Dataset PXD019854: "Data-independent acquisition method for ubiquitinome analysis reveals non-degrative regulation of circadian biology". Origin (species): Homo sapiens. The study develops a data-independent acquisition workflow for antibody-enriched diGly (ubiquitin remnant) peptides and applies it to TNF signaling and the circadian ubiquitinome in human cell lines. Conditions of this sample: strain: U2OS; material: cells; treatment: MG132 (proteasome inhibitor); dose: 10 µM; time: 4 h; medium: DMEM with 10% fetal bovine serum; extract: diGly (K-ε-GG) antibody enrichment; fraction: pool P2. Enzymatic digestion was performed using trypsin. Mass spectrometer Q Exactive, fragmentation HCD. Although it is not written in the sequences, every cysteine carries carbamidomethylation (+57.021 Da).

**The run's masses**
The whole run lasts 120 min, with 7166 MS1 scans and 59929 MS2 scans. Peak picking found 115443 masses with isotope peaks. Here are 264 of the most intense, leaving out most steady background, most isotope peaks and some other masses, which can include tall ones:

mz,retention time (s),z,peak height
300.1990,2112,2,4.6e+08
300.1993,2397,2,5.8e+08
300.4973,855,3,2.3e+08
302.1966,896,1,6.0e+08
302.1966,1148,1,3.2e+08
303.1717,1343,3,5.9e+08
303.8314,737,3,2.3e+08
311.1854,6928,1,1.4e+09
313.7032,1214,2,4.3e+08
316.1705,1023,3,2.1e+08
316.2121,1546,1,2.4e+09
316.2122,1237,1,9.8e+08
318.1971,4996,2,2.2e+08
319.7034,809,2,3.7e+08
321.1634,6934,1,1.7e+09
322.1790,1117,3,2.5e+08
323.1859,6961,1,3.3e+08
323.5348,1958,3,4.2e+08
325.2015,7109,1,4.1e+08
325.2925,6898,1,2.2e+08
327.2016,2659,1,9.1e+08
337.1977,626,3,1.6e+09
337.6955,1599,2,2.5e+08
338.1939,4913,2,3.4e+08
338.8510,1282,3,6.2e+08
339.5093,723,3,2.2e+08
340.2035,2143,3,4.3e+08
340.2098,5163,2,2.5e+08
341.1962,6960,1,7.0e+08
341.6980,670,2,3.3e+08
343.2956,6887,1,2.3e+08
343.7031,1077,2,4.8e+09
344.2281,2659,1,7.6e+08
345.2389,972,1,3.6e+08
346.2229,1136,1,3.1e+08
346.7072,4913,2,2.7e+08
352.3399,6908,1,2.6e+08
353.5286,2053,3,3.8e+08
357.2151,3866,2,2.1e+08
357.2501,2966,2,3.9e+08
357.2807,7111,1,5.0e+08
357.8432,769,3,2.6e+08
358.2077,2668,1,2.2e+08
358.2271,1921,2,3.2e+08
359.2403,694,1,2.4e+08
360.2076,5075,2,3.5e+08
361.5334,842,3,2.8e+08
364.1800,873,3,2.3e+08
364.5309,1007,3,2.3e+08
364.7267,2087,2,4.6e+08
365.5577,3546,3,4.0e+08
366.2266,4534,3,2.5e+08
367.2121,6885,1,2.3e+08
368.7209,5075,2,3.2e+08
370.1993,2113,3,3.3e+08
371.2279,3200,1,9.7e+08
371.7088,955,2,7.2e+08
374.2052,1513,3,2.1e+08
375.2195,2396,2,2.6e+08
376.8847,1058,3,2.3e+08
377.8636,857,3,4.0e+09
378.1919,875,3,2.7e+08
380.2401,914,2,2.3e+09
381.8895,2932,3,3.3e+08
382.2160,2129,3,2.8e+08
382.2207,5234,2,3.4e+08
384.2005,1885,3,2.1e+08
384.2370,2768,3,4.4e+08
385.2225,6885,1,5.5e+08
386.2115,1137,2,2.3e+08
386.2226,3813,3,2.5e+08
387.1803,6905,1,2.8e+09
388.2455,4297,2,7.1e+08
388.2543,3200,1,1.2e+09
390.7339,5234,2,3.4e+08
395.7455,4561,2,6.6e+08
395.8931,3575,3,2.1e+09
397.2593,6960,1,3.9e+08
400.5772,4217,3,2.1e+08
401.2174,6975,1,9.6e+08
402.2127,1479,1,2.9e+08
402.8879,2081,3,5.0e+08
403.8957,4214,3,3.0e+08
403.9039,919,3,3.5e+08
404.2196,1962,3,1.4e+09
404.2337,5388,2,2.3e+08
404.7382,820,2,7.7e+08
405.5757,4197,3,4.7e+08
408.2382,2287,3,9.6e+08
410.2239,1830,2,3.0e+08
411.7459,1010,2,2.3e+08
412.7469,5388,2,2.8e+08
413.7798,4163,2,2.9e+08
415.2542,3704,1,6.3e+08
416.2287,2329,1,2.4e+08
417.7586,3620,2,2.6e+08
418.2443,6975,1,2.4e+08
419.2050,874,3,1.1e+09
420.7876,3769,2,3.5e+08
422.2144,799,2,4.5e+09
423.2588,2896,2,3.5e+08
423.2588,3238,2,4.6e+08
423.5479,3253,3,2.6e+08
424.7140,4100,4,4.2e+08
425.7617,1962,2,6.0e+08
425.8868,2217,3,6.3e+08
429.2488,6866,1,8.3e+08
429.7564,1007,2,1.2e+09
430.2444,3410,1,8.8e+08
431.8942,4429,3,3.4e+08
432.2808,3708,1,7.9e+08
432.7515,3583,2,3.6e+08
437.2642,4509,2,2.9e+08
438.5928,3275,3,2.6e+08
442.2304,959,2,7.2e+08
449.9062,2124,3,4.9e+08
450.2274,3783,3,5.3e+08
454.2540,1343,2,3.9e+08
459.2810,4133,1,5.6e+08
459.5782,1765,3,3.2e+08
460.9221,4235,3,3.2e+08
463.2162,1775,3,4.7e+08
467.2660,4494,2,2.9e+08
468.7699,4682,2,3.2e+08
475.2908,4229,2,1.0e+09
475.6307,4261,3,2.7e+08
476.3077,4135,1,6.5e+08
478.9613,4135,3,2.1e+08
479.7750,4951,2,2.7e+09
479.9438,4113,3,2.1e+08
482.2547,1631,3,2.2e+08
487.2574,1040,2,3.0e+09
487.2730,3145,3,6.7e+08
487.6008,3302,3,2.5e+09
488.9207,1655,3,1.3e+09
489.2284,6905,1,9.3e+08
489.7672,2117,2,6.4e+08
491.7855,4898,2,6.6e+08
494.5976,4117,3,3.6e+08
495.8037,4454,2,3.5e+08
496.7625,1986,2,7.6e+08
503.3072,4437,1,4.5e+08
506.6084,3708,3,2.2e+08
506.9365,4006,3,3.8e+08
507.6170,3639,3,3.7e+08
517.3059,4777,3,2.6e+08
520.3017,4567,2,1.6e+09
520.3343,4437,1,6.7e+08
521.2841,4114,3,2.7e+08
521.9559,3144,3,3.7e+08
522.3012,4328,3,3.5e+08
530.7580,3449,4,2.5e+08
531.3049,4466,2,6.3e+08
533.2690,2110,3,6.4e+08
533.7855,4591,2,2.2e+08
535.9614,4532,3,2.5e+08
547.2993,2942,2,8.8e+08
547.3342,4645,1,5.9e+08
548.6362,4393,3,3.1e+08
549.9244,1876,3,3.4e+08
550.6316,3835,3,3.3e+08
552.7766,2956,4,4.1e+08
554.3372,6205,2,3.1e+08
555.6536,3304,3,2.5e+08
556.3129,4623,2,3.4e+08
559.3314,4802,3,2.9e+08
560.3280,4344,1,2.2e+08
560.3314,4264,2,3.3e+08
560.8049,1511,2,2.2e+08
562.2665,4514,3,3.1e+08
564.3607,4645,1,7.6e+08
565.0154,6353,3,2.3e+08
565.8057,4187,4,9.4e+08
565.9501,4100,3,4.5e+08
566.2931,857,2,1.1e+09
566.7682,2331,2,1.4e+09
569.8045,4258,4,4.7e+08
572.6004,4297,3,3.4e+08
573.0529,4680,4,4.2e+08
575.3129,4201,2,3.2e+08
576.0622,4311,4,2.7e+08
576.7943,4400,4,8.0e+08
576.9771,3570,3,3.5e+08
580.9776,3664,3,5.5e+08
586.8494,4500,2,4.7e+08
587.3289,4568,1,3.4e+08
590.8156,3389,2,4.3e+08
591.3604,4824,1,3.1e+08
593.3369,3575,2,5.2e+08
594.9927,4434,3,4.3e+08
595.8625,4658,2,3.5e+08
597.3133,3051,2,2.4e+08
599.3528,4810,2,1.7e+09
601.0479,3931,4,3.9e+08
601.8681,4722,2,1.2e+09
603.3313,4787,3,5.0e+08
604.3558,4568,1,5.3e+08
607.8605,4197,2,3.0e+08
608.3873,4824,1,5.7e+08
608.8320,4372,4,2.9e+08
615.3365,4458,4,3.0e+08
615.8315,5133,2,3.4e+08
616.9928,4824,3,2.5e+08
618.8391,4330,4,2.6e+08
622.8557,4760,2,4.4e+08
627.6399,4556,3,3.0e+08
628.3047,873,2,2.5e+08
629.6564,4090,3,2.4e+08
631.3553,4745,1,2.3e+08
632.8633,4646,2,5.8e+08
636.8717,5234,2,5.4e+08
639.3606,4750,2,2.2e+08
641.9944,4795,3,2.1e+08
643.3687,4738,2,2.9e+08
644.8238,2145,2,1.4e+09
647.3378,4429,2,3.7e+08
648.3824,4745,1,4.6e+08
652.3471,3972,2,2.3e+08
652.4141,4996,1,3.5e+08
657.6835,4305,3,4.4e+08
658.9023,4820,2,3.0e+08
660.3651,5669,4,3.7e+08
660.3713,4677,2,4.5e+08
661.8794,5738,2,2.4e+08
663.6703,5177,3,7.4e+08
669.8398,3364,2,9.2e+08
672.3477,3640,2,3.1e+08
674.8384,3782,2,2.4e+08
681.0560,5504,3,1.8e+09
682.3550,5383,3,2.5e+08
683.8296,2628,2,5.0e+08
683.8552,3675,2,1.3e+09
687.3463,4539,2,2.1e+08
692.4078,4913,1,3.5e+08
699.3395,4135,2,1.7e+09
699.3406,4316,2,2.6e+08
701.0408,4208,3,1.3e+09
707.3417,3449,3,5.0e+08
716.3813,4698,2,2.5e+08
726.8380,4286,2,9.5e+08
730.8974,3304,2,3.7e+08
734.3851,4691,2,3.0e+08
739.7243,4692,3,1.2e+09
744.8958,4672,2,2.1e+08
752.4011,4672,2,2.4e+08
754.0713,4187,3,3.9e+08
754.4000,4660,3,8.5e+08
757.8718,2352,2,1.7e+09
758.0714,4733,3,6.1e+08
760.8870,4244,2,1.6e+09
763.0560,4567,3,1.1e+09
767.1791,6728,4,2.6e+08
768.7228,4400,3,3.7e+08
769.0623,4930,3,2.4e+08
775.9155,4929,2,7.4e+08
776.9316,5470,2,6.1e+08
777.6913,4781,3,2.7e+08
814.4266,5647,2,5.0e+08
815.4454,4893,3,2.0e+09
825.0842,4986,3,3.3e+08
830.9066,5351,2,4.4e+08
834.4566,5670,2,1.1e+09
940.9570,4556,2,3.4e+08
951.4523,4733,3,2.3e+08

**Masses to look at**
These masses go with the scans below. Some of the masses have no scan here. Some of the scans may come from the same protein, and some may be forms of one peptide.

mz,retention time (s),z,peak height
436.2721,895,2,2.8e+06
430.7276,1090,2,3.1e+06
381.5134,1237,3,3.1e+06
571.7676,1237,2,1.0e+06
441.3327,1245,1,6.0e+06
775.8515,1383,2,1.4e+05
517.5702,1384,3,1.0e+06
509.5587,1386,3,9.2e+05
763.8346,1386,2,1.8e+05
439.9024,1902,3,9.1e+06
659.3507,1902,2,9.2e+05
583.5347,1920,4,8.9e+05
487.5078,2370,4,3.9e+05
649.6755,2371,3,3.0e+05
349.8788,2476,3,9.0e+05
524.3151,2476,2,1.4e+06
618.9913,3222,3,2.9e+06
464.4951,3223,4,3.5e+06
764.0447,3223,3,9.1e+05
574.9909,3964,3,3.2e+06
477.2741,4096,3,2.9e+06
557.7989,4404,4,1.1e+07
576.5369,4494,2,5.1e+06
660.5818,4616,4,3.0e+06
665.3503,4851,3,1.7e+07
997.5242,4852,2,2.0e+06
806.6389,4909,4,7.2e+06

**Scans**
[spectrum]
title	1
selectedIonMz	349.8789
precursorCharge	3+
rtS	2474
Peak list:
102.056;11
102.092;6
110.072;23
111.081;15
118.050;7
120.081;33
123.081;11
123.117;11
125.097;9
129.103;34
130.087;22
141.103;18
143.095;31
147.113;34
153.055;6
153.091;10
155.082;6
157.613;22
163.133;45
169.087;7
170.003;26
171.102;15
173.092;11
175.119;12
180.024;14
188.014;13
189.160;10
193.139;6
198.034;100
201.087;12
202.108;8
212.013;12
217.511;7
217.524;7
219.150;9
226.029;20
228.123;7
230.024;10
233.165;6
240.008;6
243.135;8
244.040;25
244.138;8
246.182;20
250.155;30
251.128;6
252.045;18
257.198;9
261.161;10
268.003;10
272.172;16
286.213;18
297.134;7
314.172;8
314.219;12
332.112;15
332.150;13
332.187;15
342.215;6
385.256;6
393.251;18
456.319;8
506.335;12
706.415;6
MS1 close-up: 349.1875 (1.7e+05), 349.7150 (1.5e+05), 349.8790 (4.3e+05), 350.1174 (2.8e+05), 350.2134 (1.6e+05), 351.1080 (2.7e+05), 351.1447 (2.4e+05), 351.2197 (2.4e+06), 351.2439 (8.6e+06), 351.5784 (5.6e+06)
Fragment matches: y1 +K 147.11, y2 +V 246.18, y3 +F 393.25, y4 +I 506.34, y6 +AE 706.42, b2 +K[GG]V 342.22, y1-H2O 129.10, y1-NH3 130.09, a2 314.22, a3 385.26, immonium E 102.06, immonium F 120.08
Proposed peptide: K[GG]VAEIFVK (prob. 0.99)

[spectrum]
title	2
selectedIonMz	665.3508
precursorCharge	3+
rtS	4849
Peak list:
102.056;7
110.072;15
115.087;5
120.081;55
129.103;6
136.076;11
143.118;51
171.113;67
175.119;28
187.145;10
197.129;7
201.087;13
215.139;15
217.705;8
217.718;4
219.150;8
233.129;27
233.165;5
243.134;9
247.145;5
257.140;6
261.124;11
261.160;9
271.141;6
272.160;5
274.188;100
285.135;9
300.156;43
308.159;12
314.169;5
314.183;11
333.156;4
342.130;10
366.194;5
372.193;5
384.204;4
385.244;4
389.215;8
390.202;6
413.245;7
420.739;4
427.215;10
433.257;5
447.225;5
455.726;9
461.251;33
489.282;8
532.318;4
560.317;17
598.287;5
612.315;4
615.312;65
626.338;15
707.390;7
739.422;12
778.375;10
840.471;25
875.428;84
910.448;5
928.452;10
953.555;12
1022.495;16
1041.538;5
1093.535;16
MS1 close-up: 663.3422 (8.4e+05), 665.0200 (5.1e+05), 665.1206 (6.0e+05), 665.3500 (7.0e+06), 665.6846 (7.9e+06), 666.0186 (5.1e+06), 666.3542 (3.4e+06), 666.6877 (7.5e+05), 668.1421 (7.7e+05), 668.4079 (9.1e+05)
Fragment matches: y1 +R 175.12, y2 +V 274.19, y3 +D 389.22, y5 +PE 615.31, y5 2+ 308.16, y6 +Y 778.38, y7 +P 875.43, y8 +F 1022.50, y9 +A 1093.54, b2 +VA 171.11, b3 +E 300.16, b4 +I 413.25, y3-NH3 372.19, y5-NH3 598.29, a2 143.12, a3 272.16, a4 385.24, int(AE) 201.09, int(EI-CO) 215.14, int(FV-CO) 219.15, int(PY-CO) 233.13, int(IF-CO) 233.17, int(EI) 243.13, int(FV) 247.15, int(PY) 261.12, int(IF) 261.16, int(AEI) 314.17, int(K[GG]A) 314.18, int(PED) 342.13, int(EIF) 390.20, int(K[GG]AF) 461.25, int(FVK[GG]) 489.28, int(FVK[GG]A) 560.32, immonium E 102.06, immonium F 120.08, immonium Y 136.08
Proposed peptide: VAEIFVK[GG]AFPYPEDVR (prob. 0.99)
Likely co-fragmented peptide: HFVIDSATGIITLSNLHR [z=3] - b2 285.14, b3 384.20, b5 612.32, y5 626.34, y6 739.42, y7 840.47, b9 928.45, y8 953.56, b10 1041.54

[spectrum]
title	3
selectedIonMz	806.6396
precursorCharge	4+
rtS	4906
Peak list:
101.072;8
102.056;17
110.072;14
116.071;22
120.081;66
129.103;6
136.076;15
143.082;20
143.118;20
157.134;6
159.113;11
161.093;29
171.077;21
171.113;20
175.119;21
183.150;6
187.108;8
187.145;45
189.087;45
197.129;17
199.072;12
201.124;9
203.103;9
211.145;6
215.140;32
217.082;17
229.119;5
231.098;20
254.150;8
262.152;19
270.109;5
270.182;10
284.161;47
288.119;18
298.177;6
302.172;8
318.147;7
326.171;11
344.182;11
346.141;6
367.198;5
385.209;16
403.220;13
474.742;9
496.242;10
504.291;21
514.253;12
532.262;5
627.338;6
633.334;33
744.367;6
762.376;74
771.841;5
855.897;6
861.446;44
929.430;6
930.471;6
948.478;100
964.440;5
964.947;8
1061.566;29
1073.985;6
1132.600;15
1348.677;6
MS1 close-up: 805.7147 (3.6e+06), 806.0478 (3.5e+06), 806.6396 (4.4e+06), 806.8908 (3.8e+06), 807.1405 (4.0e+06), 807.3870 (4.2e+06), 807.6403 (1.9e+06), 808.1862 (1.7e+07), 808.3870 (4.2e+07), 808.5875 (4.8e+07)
Fragment matches: y1 +R 175.12, y2 +S 262.15, y3 +K[GG] 504.29, y4 +E 633.33, y5 +E 762.38, y6 +V 861.45, y7 +S 948.48, y7 2+ 474.74, y8 +L 1061.57, y9 +A 1132.60, y11 +SE 1348.68, b2 +ST 189.09, b3 +L 302.17, b4 +T 403.22, b5 +E 532.26, y5-H2O 744.37, y7-H2O 930.47, b2-H2O 171.08, b3-H2O 284.16, b4-H2O 385.21, b5-H2O 514.25, b6-H2O 627.34, b17-H2O 2+ 855.90, b18-H2O 2+ 929.43, a2 161.09, int(LG-CO) 143.12, int(SV-CO) 159.11, int(LG) 171.11, int(SV) 187.11, int(TL-CO) 187.15, int(TL-H2O) 197.13, int(DT-H2O) 199.07, int(LS) 201.12, int(TE-CO) 203.10, int(TL) 215.14, int(DT) 217.08, int(VE) 229.12, int(TE) 231.10, int(ADT-H2O) 270.11, int(ADT) 288.12, int(LTE-H2O) 326.17, int(LTE) 344.18, immonium E 102.06, immonium H 110.07, immonium F 120.08
Proposed peptide: STLTELGDSVVHSDADTFSEALSVEEK[GG]SR (prob. 0.99)

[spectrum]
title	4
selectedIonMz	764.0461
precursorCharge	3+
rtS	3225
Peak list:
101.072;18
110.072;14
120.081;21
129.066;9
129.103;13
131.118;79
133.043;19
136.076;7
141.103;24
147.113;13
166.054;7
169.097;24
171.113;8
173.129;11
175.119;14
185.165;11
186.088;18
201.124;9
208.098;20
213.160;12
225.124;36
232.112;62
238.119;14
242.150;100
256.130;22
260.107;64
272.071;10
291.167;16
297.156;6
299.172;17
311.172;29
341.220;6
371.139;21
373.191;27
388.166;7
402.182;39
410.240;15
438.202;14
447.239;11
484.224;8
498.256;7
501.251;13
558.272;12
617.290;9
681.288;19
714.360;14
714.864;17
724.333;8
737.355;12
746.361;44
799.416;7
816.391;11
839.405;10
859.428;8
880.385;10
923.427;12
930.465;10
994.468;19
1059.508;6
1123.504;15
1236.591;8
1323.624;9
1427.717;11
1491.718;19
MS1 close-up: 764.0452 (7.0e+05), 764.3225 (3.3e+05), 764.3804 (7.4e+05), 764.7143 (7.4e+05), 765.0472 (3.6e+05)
Fragment matches: y1 +K 147.11, y3 +GS 291.17, y4 +M[Oxidation] 438.20, y6 +NE 681.29, y7 +K[GG] 923.43, y8 +A 994.47, y9 +E 1123.50, y10 +L 1236.59, y11 +S 1323.62, y13 +PA 1491.72, y13 2+ 746.36, b2 +LQ 242.15, b3 +C 402.18, b4 +V 501.25, b7 +LGQ 799.42, y1-H2O 129.10, y6-CH4SO 617.29, y7-CH4SO 859.43, y8-CH4SO 930.47, y9-CH4SO 1059.51, y13-CH4SO 1427.72, y13-CH4SO 2+ 714.36, y13-H2O 2+ 737.36, b2-NH3 225.12, b4-NH3 484.22, int(PAS-H2O) 238.12, int(PAS) 256.13, int(QPA) 297.16, int(LGQ) 299.17, int(CVL) 373.19, int(QCV) 388.17, int(PASLE) 498.26, immonium Q 101.07, immonium C(cam) 133.04, y13-CH4SO 2+ 13C 714.86
Proposed peptide: LQCVLGQPASLEAK[GG]NEM[Oxidation]GSK (prob. 0.99)

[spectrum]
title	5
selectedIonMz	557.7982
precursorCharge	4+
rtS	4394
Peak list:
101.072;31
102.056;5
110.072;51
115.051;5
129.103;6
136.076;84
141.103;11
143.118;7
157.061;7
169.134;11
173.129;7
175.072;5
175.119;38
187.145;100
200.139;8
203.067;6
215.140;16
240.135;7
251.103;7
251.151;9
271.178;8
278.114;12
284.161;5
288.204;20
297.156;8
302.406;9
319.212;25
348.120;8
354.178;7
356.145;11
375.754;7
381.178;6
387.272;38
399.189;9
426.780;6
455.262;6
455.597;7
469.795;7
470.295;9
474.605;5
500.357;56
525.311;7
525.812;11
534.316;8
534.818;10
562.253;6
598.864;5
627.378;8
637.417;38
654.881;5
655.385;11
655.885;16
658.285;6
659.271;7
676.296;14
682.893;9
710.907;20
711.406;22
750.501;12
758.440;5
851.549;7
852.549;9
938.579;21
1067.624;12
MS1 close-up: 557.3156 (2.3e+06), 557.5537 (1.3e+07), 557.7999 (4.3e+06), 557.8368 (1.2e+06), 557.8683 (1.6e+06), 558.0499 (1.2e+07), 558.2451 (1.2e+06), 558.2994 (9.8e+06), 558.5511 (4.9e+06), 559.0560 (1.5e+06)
Fragment matches: none made
Proposed peptide: no confident match

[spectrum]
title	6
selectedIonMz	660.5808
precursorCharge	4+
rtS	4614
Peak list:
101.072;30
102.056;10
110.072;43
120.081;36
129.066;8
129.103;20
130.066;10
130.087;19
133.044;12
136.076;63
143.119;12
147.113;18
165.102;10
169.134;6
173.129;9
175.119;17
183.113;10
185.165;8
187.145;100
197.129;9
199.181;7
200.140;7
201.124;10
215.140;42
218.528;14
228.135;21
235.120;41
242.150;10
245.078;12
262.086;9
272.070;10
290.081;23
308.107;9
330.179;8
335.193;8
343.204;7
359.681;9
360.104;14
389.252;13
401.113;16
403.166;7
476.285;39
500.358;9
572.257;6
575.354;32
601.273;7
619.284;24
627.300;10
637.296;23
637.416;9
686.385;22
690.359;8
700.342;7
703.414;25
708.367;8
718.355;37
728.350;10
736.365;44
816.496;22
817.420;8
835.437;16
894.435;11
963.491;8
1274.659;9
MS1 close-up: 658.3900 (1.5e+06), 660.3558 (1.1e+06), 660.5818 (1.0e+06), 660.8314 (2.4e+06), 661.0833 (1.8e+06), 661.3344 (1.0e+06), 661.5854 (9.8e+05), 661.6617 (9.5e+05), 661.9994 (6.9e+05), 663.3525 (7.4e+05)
Fragment matches: y1 +K 147.11, y2 +K[GG] 389.25, y3 +S 476.29, y4 +V 575.35, y5 +Q 703.41, y6 +I 816.50, y10 1274.66, b2 +HP 235.12, b6 637.30, b7 +V 736.37, b8 +V 835.44, b9 +Q 963.49, y1-H2O 129.10, y1-NH3 130.09, y5-NH3 686.39, y5-H2O 2+ 343.20, y14-NH3 2+ 894.44, b6-H2O 619.28, b7-H2O 718.36, b7-H2O 2+ 359.68, b8-H2O 817.42, a7 708.37, int(VQ-CO) 200.14, int(VQ) 228.14, int(IQ) 242.15, int(DE) 245.08, int(CE-CO) 262.09, int(CE-H2O) 272.07, int(CE) 290.08, int(SK[GG]) 330.18, int(DED) 360.10, int(CEI) 403.17, immonium Q 101.07, immonium E 102.06, immonium H 110.07, immonium C(cam) 133.04
Proposed peptide: HPSVESVVQCEIDEDVIQVSK[GG]K (prob. 0.99)

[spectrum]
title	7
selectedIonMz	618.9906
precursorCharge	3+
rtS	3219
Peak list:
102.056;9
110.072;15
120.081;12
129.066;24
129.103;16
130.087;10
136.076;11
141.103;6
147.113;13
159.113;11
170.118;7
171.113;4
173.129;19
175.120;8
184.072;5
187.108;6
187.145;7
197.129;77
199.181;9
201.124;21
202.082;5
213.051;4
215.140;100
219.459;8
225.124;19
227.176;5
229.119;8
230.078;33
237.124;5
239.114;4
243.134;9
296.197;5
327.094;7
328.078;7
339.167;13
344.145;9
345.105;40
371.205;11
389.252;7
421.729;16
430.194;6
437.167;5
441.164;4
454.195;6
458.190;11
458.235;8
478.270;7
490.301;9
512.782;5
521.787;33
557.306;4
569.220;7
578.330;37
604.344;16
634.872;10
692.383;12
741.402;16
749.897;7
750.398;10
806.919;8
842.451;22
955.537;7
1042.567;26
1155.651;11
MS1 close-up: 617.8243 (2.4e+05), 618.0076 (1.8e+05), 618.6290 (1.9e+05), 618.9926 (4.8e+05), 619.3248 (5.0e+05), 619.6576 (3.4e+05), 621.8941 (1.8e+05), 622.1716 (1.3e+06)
Fragment matches: y1 +K 147.11, y2 +K[GG] 389.25, y3 +T 490.30, y4 +N 604.34, y5 +H 741.40, y5 2+ 371.21, y6 +T 842.45, y6 2+ 421.73, y7 +I 955.54, y7 2+ 478.27, y8 +S 1042.57, y8 2+ 521.79, y9 +I 1155.65, y9 2+ 578.33, y10 2+ +I 634.87, y11 2+ +D 692.38, y12 2+ +D 749.90, y13 2+ +N 806.92, b2 +EI 243.13, y1-H2O 129.10, y1-NH3 130.09, y8-H2O 2+ 512.78, b2-H2O 225.12, b3-H2O 339.17, b4-H2O 454.20, b5-H2O 569.22, a1 102.06, a2 215.14, int(IS-CO) 173.13, int(II-CO) 199.18, int(IS) 201.12, int(ND-CO) 202.08, int(II) 227.18, int(DI) 229.12, int(ND) 230.08, int(TH) 239.11, int(DDI) 344.15, int(NDD) 345.11, int(INDD) 458.19, int(NTK[GG]) 458.24, immonium H 110.07, y12 2+ 13C 750.40
Proposed peptide: EINDDIISITHNTK[GG]K (prob. 0.99)

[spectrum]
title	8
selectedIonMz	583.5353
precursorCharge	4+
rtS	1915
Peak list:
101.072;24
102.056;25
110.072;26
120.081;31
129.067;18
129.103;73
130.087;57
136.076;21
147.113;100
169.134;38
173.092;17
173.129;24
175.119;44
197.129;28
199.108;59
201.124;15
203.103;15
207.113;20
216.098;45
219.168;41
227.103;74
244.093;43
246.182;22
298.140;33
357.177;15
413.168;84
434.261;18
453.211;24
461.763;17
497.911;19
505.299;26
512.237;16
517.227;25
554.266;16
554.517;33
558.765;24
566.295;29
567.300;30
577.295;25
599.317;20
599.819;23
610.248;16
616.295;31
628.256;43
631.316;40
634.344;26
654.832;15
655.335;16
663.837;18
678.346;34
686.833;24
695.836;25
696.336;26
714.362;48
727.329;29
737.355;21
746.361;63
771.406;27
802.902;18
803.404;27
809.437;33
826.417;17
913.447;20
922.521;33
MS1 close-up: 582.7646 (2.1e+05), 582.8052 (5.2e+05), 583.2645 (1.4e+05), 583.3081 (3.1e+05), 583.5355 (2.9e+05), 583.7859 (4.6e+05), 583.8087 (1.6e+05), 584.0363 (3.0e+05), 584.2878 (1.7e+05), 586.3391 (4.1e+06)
Fragment matches: y1 +K 147.11, y2 +V 246.18, y4 +ST 434.26, y5 +A 505.30, y6 +E 634.34, y7 +H 771.41, y10 2+ +K[GG]M[Oxidation]T 631.32, y11 2+ +E 695.84, y12 2+ +T 746.36, y12 3+ 497.91, y13 2+ +L 802.90, y19 4+ 558.77, b2 +VP 197.13, b5 +EAD 512.24, b7 +SQ 727.33, y1-H2O 129.10, y1-NH3 130.09, y10-CH4SO 2+ 599.32, y11-CH4SO 2+ 663.84, y11-H2O 2+ 686.83, y12-CH4SO 2+ 714.36, y12-H2O 2+ 737.36, a2 169.13, int(PEA) 298.14, int(PEAD) 413.17, int(PEADSQ) 628.26, immonium Q 101.07, immonium E 102.06, immonium H 110.07, y10-CH4SO 2+ 13C 599.82, y11 2+ 13C 696.34, y13 2+ 13C 803.40
Proposed peptide: VPEADSQLTEK[GG]M[Oxidation]THEASTVK (prob. 0.99)

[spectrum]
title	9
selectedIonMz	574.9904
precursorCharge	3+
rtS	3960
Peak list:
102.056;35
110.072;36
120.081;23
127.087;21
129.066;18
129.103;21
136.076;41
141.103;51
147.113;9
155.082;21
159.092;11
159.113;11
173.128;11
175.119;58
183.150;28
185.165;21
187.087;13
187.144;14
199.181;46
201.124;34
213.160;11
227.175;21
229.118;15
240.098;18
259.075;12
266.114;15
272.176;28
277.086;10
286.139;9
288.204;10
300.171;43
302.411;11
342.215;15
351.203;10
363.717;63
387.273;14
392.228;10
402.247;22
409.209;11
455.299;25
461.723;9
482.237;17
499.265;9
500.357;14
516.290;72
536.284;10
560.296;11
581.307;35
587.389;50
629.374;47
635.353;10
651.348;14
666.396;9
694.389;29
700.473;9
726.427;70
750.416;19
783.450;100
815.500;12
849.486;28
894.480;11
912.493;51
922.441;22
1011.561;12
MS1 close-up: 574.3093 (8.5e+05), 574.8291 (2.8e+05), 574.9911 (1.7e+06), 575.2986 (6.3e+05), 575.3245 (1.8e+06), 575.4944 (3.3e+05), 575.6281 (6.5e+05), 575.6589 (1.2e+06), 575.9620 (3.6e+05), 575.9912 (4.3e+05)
Fragment matches: y1 +R 175.12, y2 +L 288.20, y3 +N 402.25, y4 +N 516.29, y5 +L 629.37, y6 +P 726.43, y6 2+ 363.72, y7 +G 783.45, y7 2+ 392.23, y8 +E 912.49, y9 +V 1011.56, b8 2+ 499.27, y8-H2O 894.48, b2-H2O 240.10, b3-H2O 482.24, b4-H2O 581.31, b5-H2O 694.39, a1 102.06, int(GP-CO) 127.09, int(GP) 155.08, int(VL-CO) 185.17, int(VE-CO) 201.12, int(VL) 213.16, int(VE) 229.12, int(VEG) 286.14, int(K[GG]V) 342.22, int(K[GG]VL) 455.30
Proposed peptide: EQK[GG]VLVEGPLNNLR (prob. 0.99)

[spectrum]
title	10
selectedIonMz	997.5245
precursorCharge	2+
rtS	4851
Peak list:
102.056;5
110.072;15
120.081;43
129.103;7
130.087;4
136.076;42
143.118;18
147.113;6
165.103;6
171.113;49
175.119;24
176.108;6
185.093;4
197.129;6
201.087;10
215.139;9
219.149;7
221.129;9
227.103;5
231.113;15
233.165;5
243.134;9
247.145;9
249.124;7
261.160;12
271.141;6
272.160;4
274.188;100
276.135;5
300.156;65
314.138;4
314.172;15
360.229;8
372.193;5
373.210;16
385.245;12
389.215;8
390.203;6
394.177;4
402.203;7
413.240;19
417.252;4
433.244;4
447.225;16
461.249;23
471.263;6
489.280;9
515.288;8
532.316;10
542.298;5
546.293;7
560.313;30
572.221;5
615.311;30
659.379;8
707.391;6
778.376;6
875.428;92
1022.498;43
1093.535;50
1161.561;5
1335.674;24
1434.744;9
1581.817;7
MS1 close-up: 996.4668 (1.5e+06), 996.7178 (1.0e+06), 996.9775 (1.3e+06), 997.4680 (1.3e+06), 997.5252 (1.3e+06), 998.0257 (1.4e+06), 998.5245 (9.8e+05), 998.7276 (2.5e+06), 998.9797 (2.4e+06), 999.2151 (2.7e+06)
The same neutral mass as scan 2, at another charge and at about the same time. The peaks in common include scan 2's y1, y2, y3, y5, y6, y7, y8 and y9.
Fragment matches: y1 +R 175.12, y2 +V 274.19, y3 +D 389.22, y5 +PE 615.31, y6 +Y 778.38, y7 +P 875.43, y8 +F 1022.50, y9 +A 1093.54, y10 +K[GG] 1335.67, y11 +V 1434.74, y12 +F 1581.82, b2 +VA 171.11, b3 +E 300.16, b4 +I 413.24, b5 +F 560.31, b6 +V 659.38, y3-NH3 372.19, b5-H2O 542.30, a2 143.12, a3 272.16, a4 385.25, a5 532.32, int(AE) 201.09, int(EI-CO) 215.14, int(FV-CO) 219.15, int(PE) 227.10, int(IF-CO) 233.17, int(EI) 243.13, int(FV) 247.15, int(IF) 261.16, int(AEI) 314.17, int(IFV) 360.23, int(EIF) 390.20, int(K[GG]AF) 461.25, int(FVK[GG]) 489.28, immonium E 102.06, immonium F 120.08, immonium Y 136.08
Proposed peptide: VAEIFVK[GG]AFPYPEDVR (prob. 0.99)

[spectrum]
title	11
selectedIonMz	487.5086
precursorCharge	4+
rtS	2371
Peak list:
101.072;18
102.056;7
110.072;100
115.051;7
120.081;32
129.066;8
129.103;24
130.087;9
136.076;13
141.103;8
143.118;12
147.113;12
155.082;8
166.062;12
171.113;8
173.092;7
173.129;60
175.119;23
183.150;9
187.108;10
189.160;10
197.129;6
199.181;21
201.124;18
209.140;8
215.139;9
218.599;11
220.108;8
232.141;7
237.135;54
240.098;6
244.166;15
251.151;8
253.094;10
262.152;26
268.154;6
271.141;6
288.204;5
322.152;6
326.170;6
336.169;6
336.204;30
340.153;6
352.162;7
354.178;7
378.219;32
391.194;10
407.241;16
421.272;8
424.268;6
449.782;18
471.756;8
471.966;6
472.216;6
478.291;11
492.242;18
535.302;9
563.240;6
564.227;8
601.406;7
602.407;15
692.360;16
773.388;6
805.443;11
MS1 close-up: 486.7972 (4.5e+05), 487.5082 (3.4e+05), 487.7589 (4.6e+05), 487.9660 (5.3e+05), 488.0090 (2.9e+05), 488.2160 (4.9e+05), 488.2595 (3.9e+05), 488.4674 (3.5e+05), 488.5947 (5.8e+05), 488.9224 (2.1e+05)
Fragment matches: y1 +R 175.12, y2 +S 262.15, y3 +E 391.19, y4 +T 492.24, y6 +TV 692.36, y7 +L 805.44, y8 2+ +H 471.76, b2 +VH 237.14, b3 +V 336.20, b4 +A 407.24, b5 +Q 535.30, b5 2+ 268.15, a2 209.14, int(DVH) 352.16, immonium Q 101.07, immonium E 102.06, immonium H 110.07
Proposed peptide: VHVAQQQDVHLTVTESR (prob. 0.99)

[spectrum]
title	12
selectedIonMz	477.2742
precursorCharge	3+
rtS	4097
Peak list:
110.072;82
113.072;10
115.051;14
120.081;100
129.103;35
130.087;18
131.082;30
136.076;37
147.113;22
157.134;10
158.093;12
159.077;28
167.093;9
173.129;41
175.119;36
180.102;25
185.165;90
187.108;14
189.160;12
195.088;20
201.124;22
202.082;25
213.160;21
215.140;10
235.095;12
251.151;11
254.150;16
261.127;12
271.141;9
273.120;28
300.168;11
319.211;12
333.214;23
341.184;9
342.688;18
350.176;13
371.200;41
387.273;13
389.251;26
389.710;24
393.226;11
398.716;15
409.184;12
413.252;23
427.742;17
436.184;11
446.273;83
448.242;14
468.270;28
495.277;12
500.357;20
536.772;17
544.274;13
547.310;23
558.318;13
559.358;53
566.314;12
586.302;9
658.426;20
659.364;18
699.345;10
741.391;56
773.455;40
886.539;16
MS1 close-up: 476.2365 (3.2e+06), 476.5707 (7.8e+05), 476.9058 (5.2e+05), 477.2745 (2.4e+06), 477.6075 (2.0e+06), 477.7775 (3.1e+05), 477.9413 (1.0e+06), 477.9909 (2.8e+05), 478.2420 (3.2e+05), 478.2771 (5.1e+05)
Fragment matches: y1 +K 147.11, y2 +K[GG] 389.25, y3 +G 446.27, y4 +L 559.36, y5 +V 658.43, y6 +D 773.46, y7 +L 886.54, b2 +AS 159.08, b6 544.27, y1-H2O 129.10, y1-NH3 130.09, b3-H2O 254.15, b4-H2O 341.18, a2 131.08, int(SNA) 273.12, int(LGK[GG]) 413.25
Proposed peptide: ASLSNALDVLGK[GG]K (prob. 0.99)

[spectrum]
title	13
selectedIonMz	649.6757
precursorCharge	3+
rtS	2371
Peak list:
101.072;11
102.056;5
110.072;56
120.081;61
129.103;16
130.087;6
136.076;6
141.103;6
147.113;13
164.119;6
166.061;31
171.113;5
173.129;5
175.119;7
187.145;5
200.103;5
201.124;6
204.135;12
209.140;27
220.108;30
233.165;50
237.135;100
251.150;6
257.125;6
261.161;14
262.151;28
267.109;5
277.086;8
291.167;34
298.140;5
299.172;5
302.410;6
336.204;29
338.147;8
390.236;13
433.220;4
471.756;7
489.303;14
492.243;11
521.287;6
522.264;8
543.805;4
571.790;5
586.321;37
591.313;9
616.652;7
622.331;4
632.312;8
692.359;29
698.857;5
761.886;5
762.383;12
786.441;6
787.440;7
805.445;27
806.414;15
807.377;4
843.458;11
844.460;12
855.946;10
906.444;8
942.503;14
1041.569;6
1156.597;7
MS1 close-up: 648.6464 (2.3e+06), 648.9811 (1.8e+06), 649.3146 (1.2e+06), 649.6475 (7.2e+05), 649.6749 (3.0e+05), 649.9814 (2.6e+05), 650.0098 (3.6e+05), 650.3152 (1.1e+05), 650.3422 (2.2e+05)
The same neutral mass as scan 11, at another charge and at about the same time. Recurring here: that scan's b2, b3, y1, y2, y4, y6, y7 and y8 2+.
Fragment matches: y1 +R 175.12, y2 +S 262.15, y4 +TE 492.24, y5 +V 591.31, y6 +T 692.36, y7 +L 805.45, y8 +H 942.50, y8 2+ 471.76, y9 +V 1041.57, y9 2+ 521.29, y10 +D 1156.60, y14 2+ 806.41, y15 2+ +V 855.95, y16 3+ +H 616.65, b2 +VH 237.14, b3 +V 336.20, b8 906.44, b10 2+ +VH 571.79, y7-H2O 787.44, y13-H2O 2+ 761.89, y13-NH3 2+ 762.38, a2 209.14, int(VA) 171.11, int(TV-CO) 173.13, int(AQ) 200.10, int(TV) 201.12, int(HL) 251.15, int(QQ) 257.13, int(VAQ) 299.17, immonium Q 101.07, immonium E 102.06, immonium H 110.07
Proposed peptide: VHVAQQQDVHLTVTESR (prob. 0.99)

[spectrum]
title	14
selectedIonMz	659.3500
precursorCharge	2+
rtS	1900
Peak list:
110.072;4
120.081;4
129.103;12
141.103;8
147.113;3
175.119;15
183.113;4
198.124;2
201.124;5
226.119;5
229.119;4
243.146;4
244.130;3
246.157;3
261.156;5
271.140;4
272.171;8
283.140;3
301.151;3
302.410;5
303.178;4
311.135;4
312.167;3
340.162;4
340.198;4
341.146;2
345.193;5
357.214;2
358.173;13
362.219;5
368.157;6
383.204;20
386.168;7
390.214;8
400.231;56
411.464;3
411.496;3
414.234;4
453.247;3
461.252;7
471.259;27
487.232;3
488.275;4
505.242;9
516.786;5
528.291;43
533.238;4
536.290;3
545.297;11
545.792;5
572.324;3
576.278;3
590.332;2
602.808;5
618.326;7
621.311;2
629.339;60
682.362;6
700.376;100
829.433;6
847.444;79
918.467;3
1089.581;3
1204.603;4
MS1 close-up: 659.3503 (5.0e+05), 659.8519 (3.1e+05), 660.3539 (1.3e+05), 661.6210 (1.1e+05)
Fragment matches: y1 +R 175.12, y2 +A 246.16, y3 +G 303.18, y4 +P 400.23, y6 +GA 528.29, y7 +T 629.34, y8 +A 700.38, y10 +K[GG]F 1089.58, y10 2+ 545.30, y11 +D 1204.60, y11 2+ 602.81, b2 +ID 229.12, b3 +K[GG] 471.26, b4 +F 618.33, b8 918.47, y4-NH3 383.20, y8-H2O 682.36, y10-H2O 2+ 536.29, b3-H2O 453.25, a2 201.12, a4 590.33, int(GAP) 226.12, int(GAPG) 283.14, int(ATGA) 301.15, int(DK[GG]) 358.17, int(K[GG]F-CO) 362.22, int(K[GG]F) 390.21, int(K[GG]FA) 461.25, int(DK[GG]F) 505.24, int(DK[GG]FA) 576.28, immonium F 120.08
Proposed peptide: IDK[GG]FATGAPGAR (prob. 0.99)

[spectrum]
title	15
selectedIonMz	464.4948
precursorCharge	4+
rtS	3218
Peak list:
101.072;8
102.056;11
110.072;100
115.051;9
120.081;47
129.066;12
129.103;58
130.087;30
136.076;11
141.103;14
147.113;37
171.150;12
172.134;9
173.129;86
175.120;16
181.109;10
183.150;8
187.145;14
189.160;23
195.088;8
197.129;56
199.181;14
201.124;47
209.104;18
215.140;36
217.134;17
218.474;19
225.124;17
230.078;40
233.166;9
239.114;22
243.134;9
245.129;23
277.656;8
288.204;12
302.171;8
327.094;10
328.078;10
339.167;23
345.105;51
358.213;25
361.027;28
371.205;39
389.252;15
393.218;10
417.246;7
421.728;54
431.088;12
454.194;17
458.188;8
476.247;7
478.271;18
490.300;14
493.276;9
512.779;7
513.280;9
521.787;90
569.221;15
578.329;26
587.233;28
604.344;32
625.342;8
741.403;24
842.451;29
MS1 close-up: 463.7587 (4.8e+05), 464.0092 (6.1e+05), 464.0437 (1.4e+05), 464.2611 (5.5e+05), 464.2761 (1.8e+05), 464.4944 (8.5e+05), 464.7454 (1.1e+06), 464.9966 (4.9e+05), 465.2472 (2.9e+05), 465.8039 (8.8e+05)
Same neutral mass as scan 7, at another charge and at about the same time. Shared peaks include scan 7's y4, y5, y5 2+, y6, y6 2+, y7 2+, y8 2+ and y9 2+.
Fragment matches: y1 +K 147.11, y2 +K[GG] 389.25, y3 +T 490.30, y4 +N 604.34, y5 +H 741.40, y5 2+ 371.21, y6 +T 842.45, y6 2+ 421.73, y7 2+ +I 478.27, y8 2+ +S 521.79, y9 2+ +I 578.33, b2 +EI 243.13, b5 +NDD 587.23, y1-H2O 129.10, y1-NH3 130.09, y8-H2O 2+ 512.78, b2-H2O 225.12, b3-H2O 339.17, b4-H2O 454.19, b5-H2O 569.22, a1 102.06, a2 215.14, int(IS-CO) 173.13, int(IS) 201.12, int(ND) 230.08, int(TH) 239.11, int(SIT) 302.17, int(NDD) 345.11, int(INDD) 458.19, immonium H 110.07, y8-H2O 2+ 13C 513.28
Proposed peptide: EINDDIISITHNTK[GG]K (prob. 0.99)

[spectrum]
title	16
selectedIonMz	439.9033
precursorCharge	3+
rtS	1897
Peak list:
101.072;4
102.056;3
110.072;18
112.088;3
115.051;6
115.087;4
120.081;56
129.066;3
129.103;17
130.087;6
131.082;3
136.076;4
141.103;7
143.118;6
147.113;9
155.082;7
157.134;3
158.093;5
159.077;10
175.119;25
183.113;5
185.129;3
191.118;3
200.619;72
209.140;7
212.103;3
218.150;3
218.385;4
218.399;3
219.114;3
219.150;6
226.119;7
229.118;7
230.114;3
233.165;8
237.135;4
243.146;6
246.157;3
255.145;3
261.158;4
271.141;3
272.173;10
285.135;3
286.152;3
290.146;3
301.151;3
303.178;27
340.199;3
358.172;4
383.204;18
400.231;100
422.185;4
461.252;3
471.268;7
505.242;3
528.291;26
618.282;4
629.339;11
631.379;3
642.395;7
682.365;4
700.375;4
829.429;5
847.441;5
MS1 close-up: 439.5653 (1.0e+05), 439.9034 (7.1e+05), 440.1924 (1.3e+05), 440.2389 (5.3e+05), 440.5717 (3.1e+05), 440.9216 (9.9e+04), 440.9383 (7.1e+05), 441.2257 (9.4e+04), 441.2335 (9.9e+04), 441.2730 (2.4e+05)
Same neutral mass as scan 14, at another charge and at about the same time. Shared peaks include that scan's b2, y1, y2, y3, y4, y6, y7 and y8.
Fragment matches: y1 +R 175.12, y2 +A 246.16, y3 +G 303.18, y4 +P 400.23, y4 2+ 200.62, y5 +A 471.27, y6 +G 528.29, y7 +T 629.34, y8 +A 700.38, b2 +ID 229.12, y1-NH3 158.09, y3-NH3 286.15, y4-NH3 383.20, y8-H2O 682.37, b4-NH3 2+ 301.15, b7-H2O 829.43, int(GA-CO) 101.07, int(GA) 129.07, int(TG-CO) 131.08, int(PG) 155.08, int(TG) 159.08, int(FA-CO) 191.12, int(ATG-H2O) 212.10, int(FA) 219.11, int(GAP) 226.12, int(ATG) 230.11, int(DK[GG]) 358.17, int(K[GG]FA) 461.25, int(DK[GG]F) 505.24, immonium R-NH3 112.09, immonium F 120.08
Proposed peptide: IDK[GG]FATGAPGAR (prob. 0.99)

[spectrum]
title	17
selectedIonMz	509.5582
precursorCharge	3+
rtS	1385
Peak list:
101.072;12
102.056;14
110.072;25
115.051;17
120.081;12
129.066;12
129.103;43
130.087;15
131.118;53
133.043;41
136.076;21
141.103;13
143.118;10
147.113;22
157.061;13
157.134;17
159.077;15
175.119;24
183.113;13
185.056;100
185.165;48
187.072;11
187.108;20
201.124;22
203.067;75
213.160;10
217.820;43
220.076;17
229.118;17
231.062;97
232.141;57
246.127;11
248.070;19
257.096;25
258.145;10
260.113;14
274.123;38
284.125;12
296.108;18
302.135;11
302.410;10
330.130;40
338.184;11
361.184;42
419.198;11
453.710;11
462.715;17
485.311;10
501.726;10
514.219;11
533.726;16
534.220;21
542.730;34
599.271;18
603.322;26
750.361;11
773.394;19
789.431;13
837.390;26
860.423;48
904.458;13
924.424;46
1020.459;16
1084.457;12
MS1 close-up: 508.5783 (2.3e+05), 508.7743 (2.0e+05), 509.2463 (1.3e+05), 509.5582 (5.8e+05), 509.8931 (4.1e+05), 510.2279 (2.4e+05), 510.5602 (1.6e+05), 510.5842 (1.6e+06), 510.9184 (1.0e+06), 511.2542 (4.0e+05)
Fragment matches: y1 +R 175.12, y2 +G 232.14, y3 +E 361.18, y4 +K[GG] 603.32, y5 +M[Oxidation] 750.36, y6 +S 837.39, y6 2+ 419.20, y7 +S 924.42, y7 2+ 462.72, y8 +C 1084.46, y8 2+ 542.73, y9 2+ +L 599.27, b2 +DD 231.06, b3 +V 330.13, y6-CH4SO 773.39, y7-CH4SO 860.42, y7-H2O 2+ 453.71, y8-CH4SO 1020.46, y8-H2O 2+ 533.73, y8-NH3 2+ 534.22, a2 203.07, a3 302.14, immonium E 102.06, immonium C(cam) 133.04
Proposed peptide: DDVLCSSM[Oxidation]K[GG]EGR (prob. 0.99)

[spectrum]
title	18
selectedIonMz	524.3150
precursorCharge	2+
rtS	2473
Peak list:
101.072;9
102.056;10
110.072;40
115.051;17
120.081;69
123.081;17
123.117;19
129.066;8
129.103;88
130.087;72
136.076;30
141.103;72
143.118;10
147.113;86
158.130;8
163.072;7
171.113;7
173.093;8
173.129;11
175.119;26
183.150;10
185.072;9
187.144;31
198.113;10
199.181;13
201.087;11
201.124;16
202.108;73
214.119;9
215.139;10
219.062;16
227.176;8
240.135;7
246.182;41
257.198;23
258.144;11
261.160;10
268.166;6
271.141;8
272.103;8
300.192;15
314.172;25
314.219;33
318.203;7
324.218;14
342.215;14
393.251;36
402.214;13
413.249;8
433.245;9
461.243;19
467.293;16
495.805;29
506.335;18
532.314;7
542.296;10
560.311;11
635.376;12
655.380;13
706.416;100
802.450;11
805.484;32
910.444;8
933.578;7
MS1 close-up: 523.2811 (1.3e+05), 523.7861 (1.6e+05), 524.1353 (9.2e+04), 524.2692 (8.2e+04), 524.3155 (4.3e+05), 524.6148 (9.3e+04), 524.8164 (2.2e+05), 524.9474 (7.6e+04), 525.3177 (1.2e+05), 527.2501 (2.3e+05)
The same neutral mass as scan 1, at another charge and at about the same time. Shared peaks include scan 1's b2, y1, y2, y3, y4 and y6.
Fragment matches: y1 +K 147.11, y2 +V 246.18, y3 +F 393.25, y4 +I 506.34, y5 +E 635.38, y6 +A 706.42, y7 +V 805.48, b2 +K[GG]V 342.22, b3 +A 413.25, b4 +E 542.30, b5 +I 655.38, b6 +F 802.45, y1-H2O 129.10, y1-NH3 130.09, a2 314.22, int(AEI) 314.17, int(AEIF) 461.24, immonium E 102.06, immonium F 120.08
Proposed peptide: K[GG]VAEIFVK (prob. 0.99)

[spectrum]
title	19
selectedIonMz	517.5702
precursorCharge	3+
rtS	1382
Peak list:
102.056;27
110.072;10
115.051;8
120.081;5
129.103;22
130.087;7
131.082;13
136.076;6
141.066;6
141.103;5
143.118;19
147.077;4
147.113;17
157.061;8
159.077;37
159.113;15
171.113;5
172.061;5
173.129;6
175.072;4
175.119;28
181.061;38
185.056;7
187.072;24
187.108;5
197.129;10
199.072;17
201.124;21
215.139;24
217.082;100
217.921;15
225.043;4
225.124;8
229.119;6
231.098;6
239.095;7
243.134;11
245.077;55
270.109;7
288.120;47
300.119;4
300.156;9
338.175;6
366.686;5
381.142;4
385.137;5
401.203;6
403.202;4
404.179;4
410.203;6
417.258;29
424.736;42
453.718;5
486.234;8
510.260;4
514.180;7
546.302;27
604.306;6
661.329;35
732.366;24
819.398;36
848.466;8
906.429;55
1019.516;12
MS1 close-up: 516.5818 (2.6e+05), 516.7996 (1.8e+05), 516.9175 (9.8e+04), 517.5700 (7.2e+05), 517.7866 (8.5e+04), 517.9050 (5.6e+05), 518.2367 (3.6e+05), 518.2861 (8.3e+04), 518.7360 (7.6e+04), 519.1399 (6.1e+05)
Fragment matches: y1 +R 175.12, y2 +K[GG] 417.26, y3 +E 546.30, y4 +D 661.33, y5 +A 732.37, y5 2+ 366.69, y6 +S 819.40, y6 2+ 410.20, y7 +S 906.43, y7 2+ 453.72, y8 +L 1019.52, y8 2+ 510.26, b2 +DE 245.08, b4-H2O 385.14, b5-H2O 514.18, a2 217.08, int(TG-CO) 131.08, int(TG-H2O) 141.07, int(SS-CO) 147.08, int(SS-H2O) 157.06, int(TG) 159.08, int(LS-CO) 173.13, int(SS) 175.07, int(GE) 187.07, int(LS) 201.12, int(EL-CO) 215.14, int(EL-H2O) 225.12, int(ET) 231.10, int(EL) 243.13, int(ETG-H2O) 270.11, int(ETG) 288.12, int(GEL) 300.16, int(TGEL) 401.20, immonium E 102.06
Proposed peptide: DETGELSSADEK[GG]R (prob. 0.99)

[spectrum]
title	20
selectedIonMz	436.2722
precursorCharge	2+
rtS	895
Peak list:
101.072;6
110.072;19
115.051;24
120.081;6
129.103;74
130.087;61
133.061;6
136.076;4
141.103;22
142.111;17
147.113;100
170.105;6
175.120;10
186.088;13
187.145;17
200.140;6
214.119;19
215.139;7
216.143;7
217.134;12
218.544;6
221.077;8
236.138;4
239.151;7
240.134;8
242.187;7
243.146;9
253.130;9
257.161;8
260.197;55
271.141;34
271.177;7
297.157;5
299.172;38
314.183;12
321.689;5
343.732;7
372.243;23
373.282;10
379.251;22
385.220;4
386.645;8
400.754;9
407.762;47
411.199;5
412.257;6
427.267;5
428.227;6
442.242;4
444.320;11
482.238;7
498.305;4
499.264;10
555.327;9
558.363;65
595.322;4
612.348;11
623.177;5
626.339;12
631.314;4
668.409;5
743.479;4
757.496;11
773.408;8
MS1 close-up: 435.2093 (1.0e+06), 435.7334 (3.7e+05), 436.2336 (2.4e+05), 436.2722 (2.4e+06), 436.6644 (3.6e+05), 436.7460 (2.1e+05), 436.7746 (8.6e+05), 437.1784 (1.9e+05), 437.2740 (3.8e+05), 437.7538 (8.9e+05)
Fragment matches: y1 +K 147.11, y2 +I 260.20, y3 +I 373.28, y4 +A 444.32, y5 +N 558.36, y6 2+ +K[GG] 400.75, b2 +AK[GG] 314.18, b3 +N 428.23, b4 +A 499.26, b5 +I 612.35, y1-H2O 129.10, y1-NH3 130.09, y2-H2O 242.19, b2-NH3 297.16, b3-NH3 411.20, b4-NH3 482.24, b5-NH3 595.32, parent-H2O 2+ 427.27, int(NAI) 299.17, int(NAII) 412.26
Proposed peptide: AK[GG]NAIIK (prob. 0.99)

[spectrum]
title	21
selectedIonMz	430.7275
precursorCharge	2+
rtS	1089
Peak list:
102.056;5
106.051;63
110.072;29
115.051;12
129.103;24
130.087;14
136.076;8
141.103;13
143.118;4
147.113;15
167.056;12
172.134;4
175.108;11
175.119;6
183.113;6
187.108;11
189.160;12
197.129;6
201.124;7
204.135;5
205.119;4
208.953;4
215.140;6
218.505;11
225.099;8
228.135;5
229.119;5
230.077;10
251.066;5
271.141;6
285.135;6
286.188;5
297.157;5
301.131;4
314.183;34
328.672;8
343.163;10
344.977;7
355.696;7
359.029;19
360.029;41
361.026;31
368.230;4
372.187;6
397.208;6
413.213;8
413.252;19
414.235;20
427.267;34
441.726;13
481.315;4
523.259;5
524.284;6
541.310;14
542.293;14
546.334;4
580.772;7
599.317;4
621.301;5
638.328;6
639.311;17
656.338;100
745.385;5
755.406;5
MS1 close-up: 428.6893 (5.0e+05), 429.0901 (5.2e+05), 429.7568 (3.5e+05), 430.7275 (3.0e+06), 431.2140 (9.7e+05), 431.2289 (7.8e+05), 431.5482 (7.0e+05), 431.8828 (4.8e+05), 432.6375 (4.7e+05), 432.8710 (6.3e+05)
Fragment matches: y1 +S 106.05, y2 +V 205.12, b2 +K[GG]A 314.18, b3 +L 427.27, b4 +N 541.31, b5 +D 656.34, b5 2+ 328.67, b6 +V 755.41, y2-H2O 187.11, b2-NH3 297.16, b4-NH3 524.28, b5-H2O 638.33, b5-NH3 639.31, a2 286.19, int(LND) 343.16
Proposed peptide: K[GG]ALNDVS (prob. 0.99)

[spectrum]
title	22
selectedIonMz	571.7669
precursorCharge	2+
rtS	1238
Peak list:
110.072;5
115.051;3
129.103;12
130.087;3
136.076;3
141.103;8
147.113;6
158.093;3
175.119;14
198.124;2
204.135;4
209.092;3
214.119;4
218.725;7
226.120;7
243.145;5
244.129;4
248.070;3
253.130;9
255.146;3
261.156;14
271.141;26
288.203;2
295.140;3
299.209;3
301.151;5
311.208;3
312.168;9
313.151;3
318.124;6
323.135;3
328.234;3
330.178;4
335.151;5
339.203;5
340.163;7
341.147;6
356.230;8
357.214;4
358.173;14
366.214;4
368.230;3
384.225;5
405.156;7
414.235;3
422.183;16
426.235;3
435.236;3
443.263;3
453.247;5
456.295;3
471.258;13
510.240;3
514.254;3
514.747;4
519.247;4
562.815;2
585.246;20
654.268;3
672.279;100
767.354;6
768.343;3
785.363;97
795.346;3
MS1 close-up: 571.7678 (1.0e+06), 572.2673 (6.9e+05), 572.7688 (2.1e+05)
Fragment matches: y1 +R 175.12, y2 +C 335.15, y3 +S 422.18, y4 +Y 585.25, y5 +S 672.28, y6 +L 785.36, y7 2+ +K[GG] 514.25, b2 +DK[GG] 358.17, b3 +L 471.26, y1-NH3 158.09, y2-NH3 318.12, y3-NH3 405.16, y5-H2O 654.27, y6-H2O 767.35, y6-NH3 768.34, b2-H2O 340.16, b2-NH3 341.15, b3-H2O 453.25, a2 330.18, a3 443.26, int(SC) 248.07, int(K[GG]L-CO) 328.23, int(K[GG]L) 356.23, immonium Y 136.08
Proposed peptide: DK[GG]LSYSCR (prob. 0.99)

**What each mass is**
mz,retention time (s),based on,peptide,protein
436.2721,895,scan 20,AK[GG]NAIIK,CPLANE1
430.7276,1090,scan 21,K[GG]ALNDVS,SRM
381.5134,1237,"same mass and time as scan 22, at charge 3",DK[GG]LSYSCR,CPLANE1
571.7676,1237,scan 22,DK[GG]LSYSCR,CPLANE1
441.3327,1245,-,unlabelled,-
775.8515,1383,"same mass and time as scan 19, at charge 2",DETGELSSADEK[GG]R,UPF1
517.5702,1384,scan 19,DETGELSSADEK[GG]R,UPF1
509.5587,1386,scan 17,DDVLCSSM[Oxidation]K[GG]EGR,CPLANE1
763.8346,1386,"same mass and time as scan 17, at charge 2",DDVLCSSM[Oxidation]K[GG]EGR,CPLANE1
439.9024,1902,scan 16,IDK[GG]FATGAPGAR,TMEM129
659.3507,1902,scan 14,IDK[GG]FATGAPGAR,TMEM129
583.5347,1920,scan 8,VPEADSQLTEK[GG]M[Oxidation]THEASTVK,CPLANE1
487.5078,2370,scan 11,VHVAQQQDVHLTVTESR,TMEM129
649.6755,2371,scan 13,VHVAQQQDVHLTVTESR,TMEM129
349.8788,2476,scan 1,K[GG]VAEIFVK,CPLANE1
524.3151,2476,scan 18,K[GG]VAEIFVK,CPLANE1
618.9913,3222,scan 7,EINDDIISITHNTK[GG]K,CPLANE1
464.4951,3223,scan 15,EINDDIISITHNTK[GG]K,CPLANE1
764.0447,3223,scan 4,LQCVLGQPASLEAK[GG]NEM[Oxidation]GSK,CPLANE1
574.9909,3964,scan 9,EQK[GG]VLVEGPLNNLR,UPF1
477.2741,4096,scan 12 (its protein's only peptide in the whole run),ASLSNALDVLGK[GG]K,C16orf46 (rests on one peptide)
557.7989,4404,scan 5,unlabelled,-
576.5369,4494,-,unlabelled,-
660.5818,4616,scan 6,HPSVESVVQCEIDEDVIQVSK[GG]K,SRM
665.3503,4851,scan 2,VAEIFVK[GG]AFPYPEDVR,CPLANE1
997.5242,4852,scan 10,VAEIFVK[GG]AFPYPEDVR,CPLANE1
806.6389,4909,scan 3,STLTELGDSVVHSDADTFSEALSVEEK[GG]SR,CPLANE1

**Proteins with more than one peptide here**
- Scans 1, 2, 3, 4, 7, 8, 10, 15, 17, 18, 20 and 22: 9 peptides of Ciliogenesis and planar polarity effector 1 (CPLANE1, Q9H799). These scans cover residues 532-543, 787-806, 1072-1091, 1287-1294, 1360-1376, 1460-1488, 1801-1807 and 1870-1884 of its 3197 residues.
- Scans 6 and 21: 2 peptides of Spermidine synthase (SRM, P19623). These scans cover residues 114-135 and 296-302 of its 302 residues.
- Scans 9 and 19: 2 peptides of Regulator of nonsense transcripts 1 (UPF1, Q92900). These scans cover residues 593-605 and 905-918 of its 1129 residues.
- Scans 11, 13, 14 and 16: 2 peptides of E3 ubiquitin-protein ligase TM129 (TMEM129, A0AVI4). These scans cover residues 152-163 and 179-195 of its 362 residues.